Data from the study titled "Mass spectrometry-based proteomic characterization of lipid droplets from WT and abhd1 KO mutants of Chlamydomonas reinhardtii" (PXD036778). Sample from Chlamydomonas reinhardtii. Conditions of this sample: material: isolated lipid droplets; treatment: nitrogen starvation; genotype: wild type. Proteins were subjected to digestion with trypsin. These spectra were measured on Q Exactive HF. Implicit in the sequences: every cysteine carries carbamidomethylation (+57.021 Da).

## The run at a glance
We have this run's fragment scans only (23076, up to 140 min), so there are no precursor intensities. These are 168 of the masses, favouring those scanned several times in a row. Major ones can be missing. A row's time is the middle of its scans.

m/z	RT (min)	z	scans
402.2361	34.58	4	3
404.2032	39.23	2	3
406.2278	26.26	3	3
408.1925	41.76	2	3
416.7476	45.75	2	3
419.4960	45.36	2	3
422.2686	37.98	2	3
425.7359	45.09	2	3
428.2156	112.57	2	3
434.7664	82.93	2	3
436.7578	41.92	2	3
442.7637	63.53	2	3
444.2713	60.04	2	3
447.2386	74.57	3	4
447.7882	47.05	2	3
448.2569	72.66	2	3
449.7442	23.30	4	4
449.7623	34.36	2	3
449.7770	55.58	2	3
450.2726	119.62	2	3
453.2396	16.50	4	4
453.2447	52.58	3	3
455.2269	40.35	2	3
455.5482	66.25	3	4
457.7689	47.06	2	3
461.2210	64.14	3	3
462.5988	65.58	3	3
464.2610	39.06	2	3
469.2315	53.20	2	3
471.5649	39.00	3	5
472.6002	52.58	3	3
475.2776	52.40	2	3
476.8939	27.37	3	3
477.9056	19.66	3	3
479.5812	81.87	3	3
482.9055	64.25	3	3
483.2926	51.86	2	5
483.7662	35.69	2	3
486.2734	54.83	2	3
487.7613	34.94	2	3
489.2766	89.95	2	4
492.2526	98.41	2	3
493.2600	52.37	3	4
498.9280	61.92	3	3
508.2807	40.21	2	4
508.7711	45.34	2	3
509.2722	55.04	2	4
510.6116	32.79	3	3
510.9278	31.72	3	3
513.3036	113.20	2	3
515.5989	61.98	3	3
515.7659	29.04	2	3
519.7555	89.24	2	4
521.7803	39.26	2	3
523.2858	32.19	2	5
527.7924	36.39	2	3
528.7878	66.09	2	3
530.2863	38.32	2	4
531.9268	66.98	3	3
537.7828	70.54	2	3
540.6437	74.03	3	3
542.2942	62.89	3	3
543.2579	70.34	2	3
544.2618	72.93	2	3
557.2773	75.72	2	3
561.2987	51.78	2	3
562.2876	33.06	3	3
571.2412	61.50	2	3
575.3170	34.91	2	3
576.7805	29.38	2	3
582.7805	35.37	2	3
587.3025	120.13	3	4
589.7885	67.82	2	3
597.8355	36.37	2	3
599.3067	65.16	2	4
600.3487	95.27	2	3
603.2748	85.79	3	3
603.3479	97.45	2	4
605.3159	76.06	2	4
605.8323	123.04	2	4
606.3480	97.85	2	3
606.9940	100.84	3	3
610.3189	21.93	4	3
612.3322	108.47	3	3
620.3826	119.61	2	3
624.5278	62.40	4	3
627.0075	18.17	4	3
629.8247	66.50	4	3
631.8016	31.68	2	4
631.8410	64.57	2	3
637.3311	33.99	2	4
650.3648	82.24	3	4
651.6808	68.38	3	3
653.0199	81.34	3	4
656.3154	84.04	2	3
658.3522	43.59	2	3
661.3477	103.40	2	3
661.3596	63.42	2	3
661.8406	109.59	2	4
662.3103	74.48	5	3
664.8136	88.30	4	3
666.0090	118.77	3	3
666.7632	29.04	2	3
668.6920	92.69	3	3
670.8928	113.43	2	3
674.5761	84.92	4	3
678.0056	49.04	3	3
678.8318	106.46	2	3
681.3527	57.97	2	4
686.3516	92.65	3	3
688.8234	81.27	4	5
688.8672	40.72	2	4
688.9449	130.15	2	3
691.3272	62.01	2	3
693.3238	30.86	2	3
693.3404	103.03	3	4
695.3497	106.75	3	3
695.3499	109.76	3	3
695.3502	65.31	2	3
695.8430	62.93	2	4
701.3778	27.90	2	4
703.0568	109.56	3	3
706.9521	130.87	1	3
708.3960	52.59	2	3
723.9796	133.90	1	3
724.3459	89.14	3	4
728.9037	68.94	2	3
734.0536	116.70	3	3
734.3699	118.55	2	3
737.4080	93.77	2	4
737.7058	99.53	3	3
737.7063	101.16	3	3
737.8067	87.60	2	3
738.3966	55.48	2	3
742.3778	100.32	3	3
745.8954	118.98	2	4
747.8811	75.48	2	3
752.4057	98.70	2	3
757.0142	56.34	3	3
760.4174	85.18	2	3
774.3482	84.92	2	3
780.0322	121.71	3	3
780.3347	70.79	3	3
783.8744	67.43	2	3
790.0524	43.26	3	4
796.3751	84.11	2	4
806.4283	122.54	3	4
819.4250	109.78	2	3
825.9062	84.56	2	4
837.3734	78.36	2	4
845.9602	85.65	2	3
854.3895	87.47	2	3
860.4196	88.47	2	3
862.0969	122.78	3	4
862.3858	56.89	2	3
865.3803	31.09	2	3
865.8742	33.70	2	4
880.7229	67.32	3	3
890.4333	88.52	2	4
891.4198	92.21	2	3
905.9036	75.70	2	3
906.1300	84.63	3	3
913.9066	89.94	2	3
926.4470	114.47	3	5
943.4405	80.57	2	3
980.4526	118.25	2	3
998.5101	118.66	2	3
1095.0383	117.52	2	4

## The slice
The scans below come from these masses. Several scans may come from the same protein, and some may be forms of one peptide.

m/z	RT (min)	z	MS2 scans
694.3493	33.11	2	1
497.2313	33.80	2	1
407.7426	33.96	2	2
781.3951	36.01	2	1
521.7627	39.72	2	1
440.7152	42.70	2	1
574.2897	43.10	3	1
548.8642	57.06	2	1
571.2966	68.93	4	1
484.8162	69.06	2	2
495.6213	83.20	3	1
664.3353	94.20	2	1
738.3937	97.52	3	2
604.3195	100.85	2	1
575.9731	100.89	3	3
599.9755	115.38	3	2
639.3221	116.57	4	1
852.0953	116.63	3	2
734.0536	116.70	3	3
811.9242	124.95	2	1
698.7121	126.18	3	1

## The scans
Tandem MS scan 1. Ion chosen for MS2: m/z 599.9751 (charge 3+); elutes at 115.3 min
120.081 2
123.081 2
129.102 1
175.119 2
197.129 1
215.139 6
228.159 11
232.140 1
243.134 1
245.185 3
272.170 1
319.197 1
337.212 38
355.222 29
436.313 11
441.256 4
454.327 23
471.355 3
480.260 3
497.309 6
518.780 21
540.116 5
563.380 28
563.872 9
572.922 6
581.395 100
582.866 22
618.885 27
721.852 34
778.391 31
Annotated peaks:
  120.081 imm(F)
  175.119 y(1)
  215.139 a(2)
  243.134 b(2)
  480.260 y(4)
  518.780 y(9)²⁺
  721.852 y(13)²⁺
  778.391 y(14)²⁺
Best candidate: ELLGSFDASLREYAAR (90%)
From: NADH:ubiquinone reductase (non-electrogenic) (CHLRE_16g691552v5, A0A2K3CWA6)

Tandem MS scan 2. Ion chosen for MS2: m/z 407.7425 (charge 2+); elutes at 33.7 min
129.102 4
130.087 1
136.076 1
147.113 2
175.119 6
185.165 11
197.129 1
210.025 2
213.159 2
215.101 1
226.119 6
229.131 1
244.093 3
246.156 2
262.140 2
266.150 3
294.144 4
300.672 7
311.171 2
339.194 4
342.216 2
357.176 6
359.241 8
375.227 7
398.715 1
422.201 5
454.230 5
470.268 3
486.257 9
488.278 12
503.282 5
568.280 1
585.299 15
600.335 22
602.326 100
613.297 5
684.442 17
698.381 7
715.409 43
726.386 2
Annotated peaks:
  175.119 y(1)
  185.165 a(2)
  213.159 b(2)
  229.131 y(2)-NH3
  244.093 int NE
  246.156 y(2)
  342.216 y(3)-NH3
  357.176 int LNE
  359.241 y(3)
  470.268 y(4)-H2O
  488.278 y(4)
  585.299 y(5)-NH3
  602.326 y(5)
  698.381 y(6)-NH3
  715.409 y(6)
Best candidate: VLNELAR (99%)
From: NADH:ubiquinone reductase (non-electrogenic) (CHLRE_16g691552v5, A0A2K3CWA6)

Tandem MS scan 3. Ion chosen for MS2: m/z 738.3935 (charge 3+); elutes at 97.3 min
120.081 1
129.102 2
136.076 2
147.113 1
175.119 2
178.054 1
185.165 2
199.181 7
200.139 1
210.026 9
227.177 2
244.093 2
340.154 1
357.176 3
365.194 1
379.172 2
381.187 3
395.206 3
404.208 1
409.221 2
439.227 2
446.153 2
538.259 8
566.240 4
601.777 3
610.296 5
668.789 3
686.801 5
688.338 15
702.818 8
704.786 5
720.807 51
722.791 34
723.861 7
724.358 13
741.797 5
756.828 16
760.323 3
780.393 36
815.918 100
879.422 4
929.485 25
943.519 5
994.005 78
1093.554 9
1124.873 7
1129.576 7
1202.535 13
Annotated peaks:
  120.081 imm(F)
  175.119 y(1)
  199.181 a(2)
  227.177 b(2)
  244.093 int EN
  357.176 int IEN
  409.221 y(3)
  538.259 y(4)
  601.777 y(10)-NH3²⁺
  610.296 y(10)²⁺
  688.338 y(12)²⁺
  723.861 y(13)²⁺
  780.393 y(14)²⁺
  815.918 y(15)²⁺
  929.485 y(17)²⁺
  994.005 y(18)²⁺
Best candidate: LIENIALAGVPGRQQDEFSR (99%)
From: NADH:ubiquinone reductase (non-electrogenic) (CHLRE_16g691552v5, A0A2K3CWA6)

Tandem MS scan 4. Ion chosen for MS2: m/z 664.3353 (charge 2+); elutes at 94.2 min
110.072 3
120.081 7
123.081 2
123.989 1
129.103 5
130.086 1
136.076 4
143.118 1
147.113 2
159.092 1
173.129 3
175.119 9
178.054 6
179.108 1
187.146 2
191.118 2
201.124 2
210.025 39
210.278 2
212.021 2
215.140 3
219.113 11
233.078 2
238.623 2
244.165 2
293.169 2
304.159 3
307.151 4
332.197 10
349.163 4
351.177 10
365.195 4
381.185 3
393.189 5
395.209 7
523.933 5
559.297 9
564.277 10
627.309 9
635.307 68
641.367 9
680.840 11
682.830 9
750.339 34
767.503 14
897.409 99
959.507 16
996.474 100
Annotated peaks:
  120.081 imm(F)
  175.119 y(1)
  191.118 a(2)
  219.113 b(2)
  332.197 b(3)
  564.277 y(6)
  635.307 y(7)
  750.339 y(8)
  897.409 y(9)
  996.474 y(10)
Best candidate: FAIVFDAGSTGSR (99%)
From: Apyrase (CHLRE_06g273500v5, A0A2K3DNI0)

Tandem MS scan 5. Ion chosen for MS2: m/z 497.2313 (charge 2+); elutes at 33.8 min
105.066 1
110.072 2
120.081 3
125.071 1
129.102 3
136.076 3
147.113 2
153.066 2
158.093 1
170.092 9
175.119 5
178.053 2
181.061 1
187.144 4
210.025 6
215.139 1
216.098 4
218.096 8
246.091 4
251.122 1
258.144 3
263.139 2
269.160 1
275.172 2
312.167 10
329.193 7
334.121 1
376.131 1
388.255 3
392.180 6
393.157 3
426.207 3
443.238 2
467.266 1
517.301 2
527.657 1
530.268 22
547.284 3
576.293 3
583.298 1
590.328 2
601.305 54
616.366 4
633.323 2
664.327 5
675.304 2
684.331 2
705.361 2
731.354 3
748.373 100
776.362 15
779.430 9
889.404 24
Annotated peaks:
  120.081 imm(F)
  158.093 y(1)-NH3
  175.119 y(1)
  218.096 a(2)
  246.091 b(2)
  312.167 y(3)-NH3
  329.193 y(3)
  376.131 b(3)-NH3
  393.157 b(3)
  426.207 y(4)-NH3
  443.238 y(4)
  530.268 y(5)
  583.298 y(6)-H2O
  601.305 y(6)
  731.354 y(7)-NH3
  748.373 y(7)
Best candidate: NMFASNPGR (99%)
From: Flagellar associated protein (CHLRE_02g081050v5, A0A2K3E0J7)

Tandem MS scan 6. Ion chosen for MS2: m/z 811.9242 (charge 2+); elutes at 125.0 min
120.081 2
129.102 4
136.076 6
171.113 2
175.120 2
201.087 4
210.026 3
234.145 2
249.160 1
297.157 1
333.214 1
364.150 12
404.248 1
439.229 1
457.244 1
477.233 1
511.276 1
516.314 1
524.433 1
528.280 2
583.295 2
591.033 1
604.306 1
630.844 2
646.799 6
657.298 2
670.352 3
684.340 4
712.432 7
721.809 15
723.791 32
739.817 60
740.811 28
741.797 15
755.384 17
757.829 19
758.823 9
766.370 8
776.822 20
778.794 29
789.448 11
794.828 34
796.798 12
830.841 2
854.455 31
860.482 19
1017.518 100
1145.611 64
Annotated peaks:
  120.081 imm(F)
  136.076 imm(Y)
  171.113 int VA
  175.120 y(1)
  201.087 b(2)
  364.150 b(3)
  477.233 b(4)
  511.276 b(9)-H2O²⁺
  583.295 y(4)
  684.340 y(5)
  755.384 y(6)
  854.455 y(7)
  1017.518 y(8)
  1145.611 y(9)
Best candidate: AEYIKYVATFFNR at M+1 (99%)
From: Flagellar associated protein (CHLRE_02g081050v5, A0A2K3E0J7)

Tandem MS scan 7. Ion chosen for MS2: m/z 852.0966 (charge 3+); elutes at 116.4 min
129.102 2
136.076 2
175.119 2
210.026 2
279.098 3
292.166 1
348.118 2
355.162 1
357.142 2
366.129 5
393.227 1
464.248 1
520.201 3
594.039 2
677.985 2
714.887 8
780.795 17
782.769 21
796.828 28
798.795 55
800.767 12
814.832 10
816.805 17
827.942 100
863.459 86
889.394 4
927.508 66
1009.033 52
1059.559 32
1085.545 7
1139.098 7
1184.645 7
Annotated peaks:
  136.076 imm(Y)
  175.119 y(1)
  279.098 b(2)
  292.166 int YK
  348.118 b(3)-H2O
  355.162 int PEQ
  366.129 b(3)
  464.248 int ATYK
  520.201 b(5)-H2O
  714.887 y(11)²⁺
  827.942 y(13)²⁺
  863.459 y(14)²⁺
  927.508 y(15)²⁺
  1009.033 y(16)²⁺
  1059.559 y(17)²⁺
  1085.545 y(8)-NH3
Best candidate: YDSATYKAPEQVVLYFNAYRR (90%)
From: Flagellar associated protein (CHLRE_02g081050v5, A0A2K3E0J7)

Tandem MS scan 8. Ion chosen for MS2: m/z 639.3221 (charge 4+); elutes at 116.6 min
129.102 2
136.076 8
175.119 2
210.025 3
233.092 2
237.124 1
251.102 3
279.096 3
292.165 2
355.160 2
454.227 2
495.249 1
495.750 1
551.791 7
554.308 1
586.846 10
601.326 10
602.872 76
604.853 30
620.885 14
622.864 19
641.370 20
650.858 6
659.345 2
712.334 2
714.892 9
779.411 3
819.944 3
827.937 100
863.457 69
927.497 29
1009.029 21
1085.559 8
Same neutral mass as scan 7, at another charge and at about the same time. Recurring here: scan 7's b(2), y(1), y(11)²⁺, y(13)²⁺, y(14)²⁺, y(15)²⁺ and y(16)²⁺.
Annotated peaks:
  136.076 imm(Y)
  175.119 y(1)
  251.102 a(2)
  279.096 b(2)
  292.165 int YK
  355.160 int PEQ
  454.227 int PEQV
  495.249 y(7)²⁺
  495.750 y(7)²⁺+i
  551.791 y(8)²⁺
  601.326 y(9)²⁺
  650.858 y(10)²⁺
  714.892 y(11)²⁺
  779.411 y(12)²⁺
  827.937 y(13)²⁺
  863.457 y(14)²⁺
  927.497 y(15)²⁺
  1009.029 y(16)²⁺
  1085.559 y(8)-NH3
Best candidate: YDSATYKAPEQVVLYFNAYRR (99%)
From: Flagellar associated protein (CHLRE_02g081050v5, A0A2K3E0J7)

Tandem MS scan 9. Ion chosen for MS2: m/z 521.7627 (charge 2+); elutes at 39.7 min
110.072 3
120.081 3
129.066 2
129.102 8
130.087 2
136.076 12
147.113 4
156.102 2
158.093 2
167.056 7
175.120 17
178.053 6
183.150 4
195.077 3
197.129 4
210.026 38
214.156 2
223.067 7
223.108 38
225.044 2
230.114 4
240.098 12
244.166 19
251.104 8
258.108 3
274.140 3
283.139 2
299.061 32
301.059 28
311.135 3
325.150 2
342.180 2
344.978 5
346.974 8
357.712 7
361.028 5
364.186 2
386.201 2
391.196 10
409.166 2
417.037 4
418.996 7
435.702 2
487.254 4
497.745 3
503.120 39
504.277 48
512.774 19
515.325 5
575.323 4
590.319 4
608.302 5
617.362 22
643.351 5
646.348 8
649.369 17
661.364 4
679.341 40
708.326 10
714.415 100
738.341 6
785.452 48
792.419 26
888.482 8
Annotated peaks:
  129.102 y(1)-H2O
  130.087 y(1)-NH3
  136.076 imm(Y)
  147.113 y(1)
  223.108 a(2)
  244.166 y(2)
  251.104 b(2)
  364.186 b(3)
  386.201 int LANS
  608.302 y(5)
  679.341 y(6)
  792.419 y(7)
Best candidate: SYLANSYPK (99%)
From: ATP synthase subunit alpha, chloroplastic (atpA, P26526)
Probable second peptide in the scan: QEAPLITDR, 2+, precursor 521.78. Ions: y(1) 175.120, b(2) 258.108, y(3) 391.196, y(4) 504.277, y(5) 617.362, y(6) 714.415, y(7) 785.452

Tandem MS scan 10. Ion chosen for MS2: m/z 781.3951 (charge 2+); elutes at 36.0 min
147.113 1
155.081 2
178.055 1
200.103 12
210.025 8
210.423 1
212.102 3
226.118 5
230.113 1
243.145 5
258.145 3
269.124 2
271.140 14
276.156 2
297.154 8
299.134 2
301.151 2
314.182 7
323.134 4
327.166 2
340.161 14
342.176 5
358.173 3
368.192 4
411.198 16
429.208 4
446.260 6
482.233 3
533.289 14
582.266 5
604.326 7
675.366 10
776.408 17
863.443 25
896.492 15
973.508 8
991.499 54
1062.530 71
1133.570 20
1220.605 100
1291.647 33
Annotated peaks:
  147.113 y(1)
  200.103 b(3)
  212.102 int AAS-H2O
  230.113 int AAS
  243.145 a(4)
  258.145 y(2)-H2O
  271.140 b(4)
  276.156 y(2)
  301.151 int AAAS
  314.182 a(5)
  342.176 b(5)
  358.173 int SAAQ
  411.198 b(6)-H2O
  429.208 b(6)
  446.260 y(4)
  482.233 b(7)-H2O
  533.289 y(5)
  604.326 y(6)
  675.366 y(7)
  776.408 y(8)
  863.443 y(9)
  973.508 y(10)-H2O
  991.499 y(10)
  1062.530 y(11)
  1133.570 y(12)
  1220.605 y(13)
  1291.647 y(14)
Best candidate: AGAAASAAQSTAASAVEK (99%)
From: SMP-LTD domain-containing protein (CHLRE_01g044600v5, A0A2K3E7M7)

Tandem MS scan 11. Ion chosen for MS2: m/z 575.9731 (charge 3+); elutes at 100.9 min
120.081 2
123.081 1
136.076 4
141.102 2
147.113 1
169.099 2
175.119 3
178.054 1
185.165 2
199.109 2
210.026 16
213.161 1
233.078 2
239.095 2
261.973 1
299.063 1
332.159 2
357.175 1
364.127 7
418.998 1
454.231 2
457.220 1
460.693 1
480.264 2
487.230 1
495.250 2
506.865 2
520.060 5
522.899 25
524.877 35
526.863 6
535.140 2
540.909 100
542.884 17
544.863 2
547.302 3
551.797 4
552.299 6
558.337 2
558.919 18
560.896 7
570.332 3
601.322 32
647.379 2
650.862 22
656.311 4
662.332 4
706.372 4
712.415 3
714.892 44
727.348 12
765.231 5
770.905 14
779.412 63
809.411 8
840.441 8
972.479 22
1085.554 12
Against scan 8, this peptide measures about 828.36 Da lighter. Shared peaks include that scan's y(1), y(7)²⁺, y(8)²⁺, y(9)²⁺, y(10)²⁺, y(11)²⁺ and y(12)²⁺.
Annotated peaks:
  120.081 imm(F)
  136.076 imm(Y)
  141.102 a(2)
  169.099 b(2)
  175.119 y(1)
  185.165 int VL-CO
  213.161 int VL
  357.175 int EQV
  454.231 int PEQV
  495.250 y(7)²⁺
  551.797 y(8)²⁺
  552.299 y(13)³⁺
  601.322 y(9)²⁺
  650.862 y(10)²⁺
  662.332 y(5)-NH3
  706.372 y(11)-NH3²⁺
  714.892 y(11)²⁺
  770.905 y(12)-NH3²⁺
  779.412 y(12)²⁺
  809.411 y(6)-NH3
  972.479 y(7)-NH3
  1085.554 y(8)-NH3
Best candidate: APEQVVLYFNAYRR (99%)
From: Flagellar associated protein (CHLRE_02g081050v5, A0A2K3E0J7)

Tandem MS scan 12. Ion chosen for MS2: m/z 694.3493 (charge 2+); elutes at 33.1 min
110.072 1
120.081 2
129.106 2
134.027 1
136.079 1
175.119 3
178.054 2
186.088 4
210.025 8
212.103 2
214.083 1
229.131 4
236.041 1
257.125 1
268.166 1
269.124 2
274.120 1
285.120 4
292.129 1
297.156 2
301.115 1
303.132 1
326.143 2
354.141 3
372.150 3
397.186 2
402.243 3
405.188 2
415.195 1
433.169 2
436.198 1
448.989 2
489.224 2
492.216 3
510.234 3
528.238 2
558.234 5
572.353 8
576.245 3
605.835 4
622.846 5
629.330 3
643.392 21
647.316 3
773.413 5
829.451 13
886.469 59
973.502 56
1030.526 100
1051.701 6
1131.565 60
Annotated peaks:
  175.119 y(1)
  186.088 b(3)
  229.131 a(4)
  257.125 b(4)
  303.132 int TGSG
  397.186 b(6)-H2O
  402.243 y(4)
  415.195 b(6)
  572.353 y(6)
  643.392 y(7)
  829.451 y(9)
  886.469 y(10)
  973.502 y(11)
  1030.526 y(12)
  1131.565 y(13)
Best candidate: AGGATGSGGEAGLAVGR (99%)
From: Protein MON2 homolog (CHLRE_13g575250v5, A0A2K3CZY5)

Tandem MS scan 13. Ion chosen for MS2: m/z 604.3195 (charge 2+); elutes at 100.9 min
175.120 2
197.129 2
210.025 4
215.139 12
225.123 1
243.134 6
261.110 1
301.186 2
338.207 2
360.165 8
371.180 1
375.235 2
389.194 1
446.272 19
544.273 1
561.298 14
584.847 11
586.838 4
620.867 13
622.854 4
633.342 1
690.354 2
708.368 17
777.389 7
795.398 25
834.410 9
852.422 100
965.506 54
Annotated peaks:
  175.120 y(1)
  215.139 a(2)
  225.123 b(2)-H2O
  243.134 b(2)
  338.207 b(3)-H2O
  375.235 y(3)
  389.194 y(7)-H2O²⁺
  446.272 y(4)
  544.273 y(5)-NH3
  561.298 y(5)
  690.354 y(6)-H2O
  708.368 y(6)
  777.389 y(7)-H2O
  795.398 y(7)
  834.410 y(8)-H2O
  852.422 y(8)
  965.506 y(9)
Best candidate: ELLGSFDASLR (99%)
From: NADH:ubiquinone reductase (non-electrogenic) (CHLRE_16g691552v5, A0A2K3CWA6)

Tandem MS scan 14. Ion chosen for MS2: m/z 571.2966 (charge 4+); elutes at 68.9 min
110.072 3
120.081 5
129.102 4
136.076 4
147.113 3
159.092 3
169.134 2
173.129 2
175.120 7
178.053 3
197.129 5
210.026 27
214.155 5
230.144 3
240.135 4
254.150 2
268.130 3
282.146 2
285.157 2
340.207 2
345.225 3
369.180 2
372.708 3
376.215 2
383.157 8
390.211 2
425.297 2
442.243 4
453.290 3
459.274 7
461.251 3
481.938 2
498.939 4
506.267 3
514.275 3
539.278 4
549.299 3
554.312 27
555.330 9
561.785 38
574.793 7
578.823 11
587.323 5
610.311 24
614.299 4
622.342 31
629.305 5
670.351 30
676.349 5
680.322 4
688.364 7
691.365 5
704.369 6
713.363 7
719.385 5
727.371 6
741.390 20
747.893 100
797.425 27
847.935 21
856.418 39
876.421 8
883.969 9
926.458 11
Annotated peaks:
  110.072 imm(H)
  175.120 y(1)
  214.155 a(2)
  230.144 y(4)²⁺
  282.146 b(3)-NH3
  372.708 y(7)²⁺
  442.243 y(4)-NH3
  459.274 y(4)
  498.939 y(15)³⁺
  578.823 y(11)²⁺
  614.299 y(6)-NH3
  622.342 y(12)²⁺
  719.385 y(14)²⁺
  727.371 y(7)-NH3
  747.893 y(15)²⁺
  797.425 y(16)²⁺
  847.935 y(17)²⁺
  856.418 y(8)-NH3
Best candidate: QLGAM[Oxidation]ATVGGHSAVLELGDAGRR (90%)
From: NADH:ubiquinone reductase (non-electrogenic) (CHLRE_16g691552v5, A0A2K3CWA6)

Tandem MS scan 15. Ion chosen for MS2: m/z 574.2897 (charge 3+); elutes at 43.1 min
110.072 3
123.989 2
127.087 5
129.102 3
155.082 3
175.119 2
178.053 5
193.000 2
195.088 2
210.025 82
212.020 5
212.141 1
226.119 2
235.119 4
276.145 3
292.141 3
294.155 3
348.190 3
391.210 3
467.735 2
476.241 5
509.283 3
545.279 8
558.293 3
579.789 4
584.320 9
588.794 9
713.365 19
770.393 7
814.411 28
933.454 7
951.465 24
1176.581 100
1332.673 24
Annotated peaks:
  110.072 imm(H)
  127.087 a(2)
  155.082 b(2)
  175.119 y(1)
  195.088 int HG
  226.119 int PQ
  235.119 int PH
  292.141 int PHG
  294.155 int HGV
  391.210 int PHGV
  476.241 y(7)²⁺
  545.279 b(6)
  579.789 y(9)-H2O²⁺
  584.320 y(4)
  588.794 y(9)²⁺
  713.365 y(5)
  770.393 b(8)
  814.411 y(6)
  933.454 y(7)-H2O
  951.465 y(7)
  1176.581 y(9)
  1332.673 y(11)
Best candidate: GPPHGVPQHTEFVYR (99%)
From: NADH:ubiquinone reductase (non-electrogenic) (CHLRE_16g691552v5, A0A2K3CWA6)

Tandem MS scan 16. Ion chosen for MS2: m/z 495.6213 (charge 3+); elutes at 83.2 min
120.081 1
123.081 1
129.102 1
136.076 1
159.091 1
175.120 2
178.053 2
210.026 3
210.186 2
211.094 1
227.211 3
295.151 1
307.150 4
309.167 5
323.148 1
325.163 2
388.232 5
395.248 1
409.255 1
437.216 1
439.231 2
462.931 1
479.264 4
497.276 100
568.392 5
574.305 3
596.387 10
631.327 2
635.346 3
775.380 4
Annotated peaks:
  159.091 imm(W)
  175.120 y(1)
  388.232 y(4)
  568.392 a(5)
  574.305 y(5)
  596.387 b(5)
  631.327 y(6)
  775.380 y(8)
Best candidate: QRLVVLGSGWAAAR at M+1 (90%)
From: NADH:ubiquinone reductase (non-electrogenic) (CHLRE_16g691552v5, A0A2K3CWA6)

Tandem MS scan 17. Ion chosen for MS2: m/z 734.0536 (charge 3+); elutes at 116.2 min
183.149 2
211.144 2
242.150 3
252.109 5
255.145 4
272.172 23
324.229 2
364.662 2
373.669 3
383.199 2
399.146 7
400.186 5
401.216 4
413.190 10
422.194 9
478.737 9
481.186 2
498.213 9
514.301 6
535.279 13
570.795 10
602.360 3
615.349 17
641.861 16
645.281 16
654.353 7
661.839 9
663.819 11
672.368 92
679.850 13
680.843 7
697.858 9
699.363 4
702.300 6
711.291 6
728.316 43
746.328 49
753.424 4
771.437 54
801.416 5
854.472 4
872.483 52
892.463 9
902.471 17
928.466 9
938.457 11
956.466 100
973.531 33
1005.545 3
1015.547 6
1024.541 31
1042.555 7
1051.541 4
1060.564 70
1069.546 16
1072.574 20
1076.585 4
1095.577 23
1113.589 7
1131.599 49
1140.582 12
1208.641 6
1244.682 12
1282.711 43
Annotated peaks:
  183.149 int PL-CO
  211.144 int PL
  252.109 b(2)
  255.145 y(2)-NH3
  272.172 y(2)
  324.229 int PLL
  364.662 b(6)-H2O²⁺
  373.669 b(6)²⁺
  399.146 b(3)
  401.216 y(3)
  413.190 b(7)-H2O²⁺
  422.194 b(7)²⁺
  478.737 b(8)²⁺
  481.186 b(4)-NH3
  498.213 b(4)
  514.301 y(4)
  535.279 b(9)²⁺
  570.795 b(10)²⁺
  615.349 y(5)
  645.281 b(5)
  654.353 y(6)-H2O
  672.368 y(6)
  728.316 b(6)-H2O
  746.328 b(6)
  753.424 y(7)-H2O
  771.437 y(7)
  854.472 y(8)-H2O
  872.483 y(8)
  892.463 b(8)-CH4SO
  928.466 a(8)
  938.457 b(8)-H2O
  956.466 b(8)
  973.531 y(9)
  1042.555 y(10)-H2O
  1051.541 b(9)-H2O
  1060.564 y(10)
  1069.546 b(9)
  1076.585 b(10)-CH4SO
  1113.589 y(11)-H2O
  1131.599 y(11)
  1140.582 b(10)
  1244.682 y(12)
Best candidate: NHM[Oxidation]VFTPLLASTTVGTLEPR (99%)
From: NADH:ubiquinone reductase (non-electrogenic) (CHLRE_16g691552v5, A0A2K3CWA6)

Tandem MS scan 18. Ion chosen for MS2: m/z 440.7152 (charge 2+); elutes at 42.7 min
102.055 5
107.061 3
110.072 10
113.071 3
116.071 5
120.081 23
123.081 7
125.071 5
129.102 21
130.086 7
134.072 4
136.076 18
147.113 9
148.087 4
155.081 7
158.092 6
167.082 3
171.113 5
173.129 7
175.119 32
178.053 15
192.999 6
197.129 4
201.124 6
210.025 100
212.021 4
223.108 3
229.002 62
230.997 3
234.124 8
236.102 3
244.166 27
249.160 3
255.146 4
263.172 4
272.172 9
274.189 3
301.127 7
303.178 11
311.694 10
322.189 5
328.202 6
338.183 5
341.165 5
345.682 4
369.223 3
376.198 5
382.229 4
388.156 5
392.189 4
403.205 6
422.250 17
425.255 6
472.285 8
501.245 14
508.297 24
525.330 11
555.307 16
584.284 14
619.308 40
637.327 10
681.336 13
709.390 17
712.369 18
Annotated peaks:
  120.081 imm(F)
  129.102 y(1)-H2O
  130.086 y(1)-NH3
  147.113 y(1)
  234.124 a(2)
  244.166 y(2)
  472.285 y(4)
  619.308 y(5)
Best candidate: NFM[Oxidation]DLPK (65%)
From: Ribulose bisphosphate carboxylase/oxygenase activase, chloroplastic (P23489), if the peptide is right

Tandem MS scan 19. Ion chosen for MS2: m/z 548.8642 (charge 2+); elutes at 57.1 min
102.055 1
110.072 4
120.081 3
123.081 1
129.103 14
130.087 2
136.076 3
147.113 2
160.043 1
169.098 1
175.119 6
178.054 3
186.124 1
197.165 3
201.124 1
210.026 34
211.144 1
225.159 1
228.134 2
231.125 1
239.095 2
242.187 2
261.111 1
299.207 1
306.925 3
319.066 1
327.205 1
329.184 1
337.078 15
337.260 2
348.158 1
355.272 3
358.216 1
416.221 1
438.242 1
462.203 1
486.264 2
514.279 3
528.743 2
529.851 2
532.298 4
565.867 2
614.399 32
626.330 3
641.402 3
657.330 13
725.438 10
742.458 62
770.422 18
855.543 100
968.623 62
Annotated peaks:
  175.119 y(1)
  225.159 b(2)-NH3
  242.187 b(2)
  327.205 int GGVL
  337.260 b(3)-H2O
  355.272 b(3)
  614.399 y(6)
  725.438 y(7)-NH3
  742.458 y(7)
  855.543 y(8)
  968.623 y(9)
Best candidate: KLIQGGVLLR (99%)
From: NADH:ubiquinone reductase (non-electrogenic) (CHLRE_16g691552v5, A0A2K3CWA6)

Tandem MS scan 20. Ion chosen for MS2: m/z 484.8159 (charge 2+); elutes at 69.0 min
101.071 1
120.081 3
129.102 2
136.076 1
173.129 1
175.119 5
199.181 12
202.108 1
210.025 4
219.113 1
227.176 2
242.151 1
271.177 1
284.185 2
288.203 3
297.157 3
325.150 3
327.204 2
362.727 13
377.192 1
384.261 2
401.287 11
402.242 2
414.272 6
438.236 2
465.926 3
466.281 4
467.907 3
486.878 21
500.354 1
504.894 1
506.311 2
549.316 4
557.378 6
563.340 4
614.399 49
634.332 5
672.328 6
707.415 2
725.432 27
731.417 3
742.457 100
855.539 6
Compared with scan 19, this peptide measures about 128.10 Da lighter. Recurring here: scan 19's y(1), y(6), y(7) and y(8). Moved by the same mass: scan 19's b(3) to 227.176 (b(2) here).
Annotated peaks:
  101.071 imm(Q)
  175.119 y(1)
  199.181 a(2)
  227.176 b(2)
  242.151 int IQ
  271.177 y(2)-NH3
  288.203 y(2)
  327.204 int GGVL
  384.261 y(3)-NH3
  401.287 y(3)
  500.354 y(4)
  557.378 y(5)
  614.399 y(6)
  725.432 y(7)-NH3
  742.457 y(7)
  855.539 y(8)
Best candidate: LIQGGVLLR (99%)
From: NADH:ubiquinone reductase (non-electrogenic) (CHLRE_16g691552v5, A0A2K3CWA6)

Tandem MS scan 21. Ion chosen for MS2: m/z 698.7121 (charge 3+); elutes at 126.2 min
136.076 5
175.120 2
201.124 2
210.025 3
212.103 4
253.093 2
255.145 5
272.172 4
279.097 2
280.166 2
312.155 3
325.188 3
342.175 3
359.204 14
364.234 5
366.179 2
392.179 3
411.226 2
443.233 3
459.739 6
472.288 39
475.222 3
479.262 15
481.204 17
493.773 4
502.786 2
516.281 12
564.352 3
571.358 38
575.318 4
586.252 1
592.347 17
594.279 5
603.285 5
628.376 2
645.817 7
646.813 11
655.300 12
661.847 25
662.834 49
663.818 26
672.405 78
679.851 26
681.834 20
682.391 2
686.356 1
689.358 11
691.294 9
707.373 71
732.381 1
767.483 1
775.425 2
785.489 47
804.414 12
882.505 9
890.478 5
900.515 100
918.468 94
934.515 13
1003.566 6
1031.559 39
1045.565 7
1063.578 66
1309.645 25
Annotated peaks:
  136.076 imm(Y)
  175.120 y(1)
  201.124 int TV
  212.103 int PN
  253.093 int HD
  255.145 y(2)-NH3
  272.172 y(2)
  279.097 int YD
  325.188 int PNL
  342.175 y(3)-NH3
  359.204 y(3)
  364.234 b(3)
  366.179 int LHD
  459.739 b(8)²⁺
  472.288 y(4)
  479.262 b(4)
  481.204 int HDID
  516.281 b(9)²⁺
  564.352 a(5)
  571.358 y(5)
  592.347 b(5)
  646.813 b(11)-NH3²⁺
  672.405 y(6)
  689.358 b(6)-H2O
  707.373 b(6)
  767.483 y(7)-H2O
  785.489 y(7)
  882.505 y(8)-H2O
  890.478 a(8)
  900.515 y(8)
  918.468 b(8)
  1031.559 b(9)
  1045.565 y(9)-H2O
  1063.578 y(9)
  1309.645 b(11)
Best candidate: LLHDIDPNLYDLTVISPR (99%)
From: NADH:ubiquinone reductase (non-electrogenic) (CHLRE_16g691552v5, A0A2K3CWA6)

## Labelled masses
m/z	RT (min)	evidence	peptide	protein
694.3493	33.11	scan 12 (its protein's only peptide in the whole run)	AGGATGSGGEAGLAVGR	Protein MON2 homolog (A0A2K3CZY5) (rests on one peptide)
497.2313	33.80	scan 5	NMFASNPGR	Flagellar associated protein (A0A2K3E0J7)
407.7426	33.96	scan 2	VLNELAR	NADH:ubiquinone reductase (non-electrogenic) (A0A2K3CWA6)
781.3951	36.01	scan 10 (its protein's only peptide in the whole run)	AGAAASAAQSTAASAVEK	SMP-LTD domain-containing protein (A0A2K3E7M7) (rests on one peptide)
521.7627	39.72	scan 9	SYLANSYPK	atpA
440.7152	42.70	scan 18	NFM[Oxidation]DLPK (uncertain)	Ribulose bisphosphate carboxylase/oxygenase activase, chloroplastic (P23489), if the peptide is right
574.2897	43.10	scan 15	GPPHGVPQHTEFVYR	NADH:ubiquinone reductase (non-electrogenic) (A0A2K3CWA6)
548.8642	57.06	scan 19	KLIQGGVLLR	NADH:ubiquinone reductase (non-electrogenic) (A0A2K3CWA6)
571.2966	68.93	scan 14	QLGAM[Oxidation]ATVGGHSAVLELGDAGRR	NADH:ubiquinone reductase (non-electrogenic) (A0A2K3CWA6)
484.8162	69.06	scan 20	LIQGGVLLR	NADH:ubiquinone reductase (non-electrogenic) (A0A2K3CWA6)
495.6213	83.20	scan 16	QRLVVLGSGWAAAR at M+1	NADH:ubiquinone reductase (non-electrogenic) (A0A2K3CWA6)
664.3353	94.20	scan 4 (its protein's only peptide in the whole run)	FAIVFDAGSTGSR	Apyrase (A0A2K3DNI0) (rests on one peptide)
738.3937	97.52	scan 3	LIENIALAGVPGRQQDEFSR	NADH:ubiquinone reductase (non-electrogenic) (A0A2K3CWA6)
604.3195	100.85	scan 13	ELLGSFDASLR	NADH:ubiquinone reductase (non-electrogenic) (A0A2K3CWA6)
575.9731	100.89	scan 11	APEQVVLYFNAYRR	Flagellar associated protein (A0A2K3E0J7)
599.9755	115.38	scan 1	ELLGSFDASLREYAAR	NADH:ubiquinone reductase (non-electrogenic) (A0A2K3CWA6)
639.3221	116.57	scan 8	YDSATYKAPEQVVLYFNAYRR	Flagellar associated protein (A0A2K3E0J7)
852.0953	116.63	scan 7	YDSATYKAPEQVVLYFNAYRR	Flagellar associated protein (A0A2K3E0J7)
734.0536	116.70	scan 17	NHM[Oxidation]VFTPLLASTTVGTLEPR	NADH:ubiquinone reductase (non-electrogenic) (A0A2K3CWA6)
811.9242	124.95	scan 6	AEYIKYVATFFNR at M+1	Flagellar associated protein (A0A2K3E0J7)
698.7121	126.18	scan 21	LLHDIDPNLYDLTVISPR	NADH:ubiquinone reductase (non-electrogenic) (A0A2K3CWA6)

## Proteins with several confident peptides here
- Scans 1, 2, 3, 13, 14, 15, 16, 17, 19, 20 and 21: 11 peptides of NADH:ubiquinone reductase (non-electrogenic) (CHLRE_16g691552v5, A0A2K3CWA6). These scans cover residues 70-121, 209-228, 276-301 and 452-496 of its 543 residues.
- Scans 5, 6, 7, 8 and 11: 4 peptides of Flagellar associated protein (CHLRE_02g081050v5, A0A2K3E0J7). These scans cover residues 205-217, 262-282 and 432-440 of its 529 residues.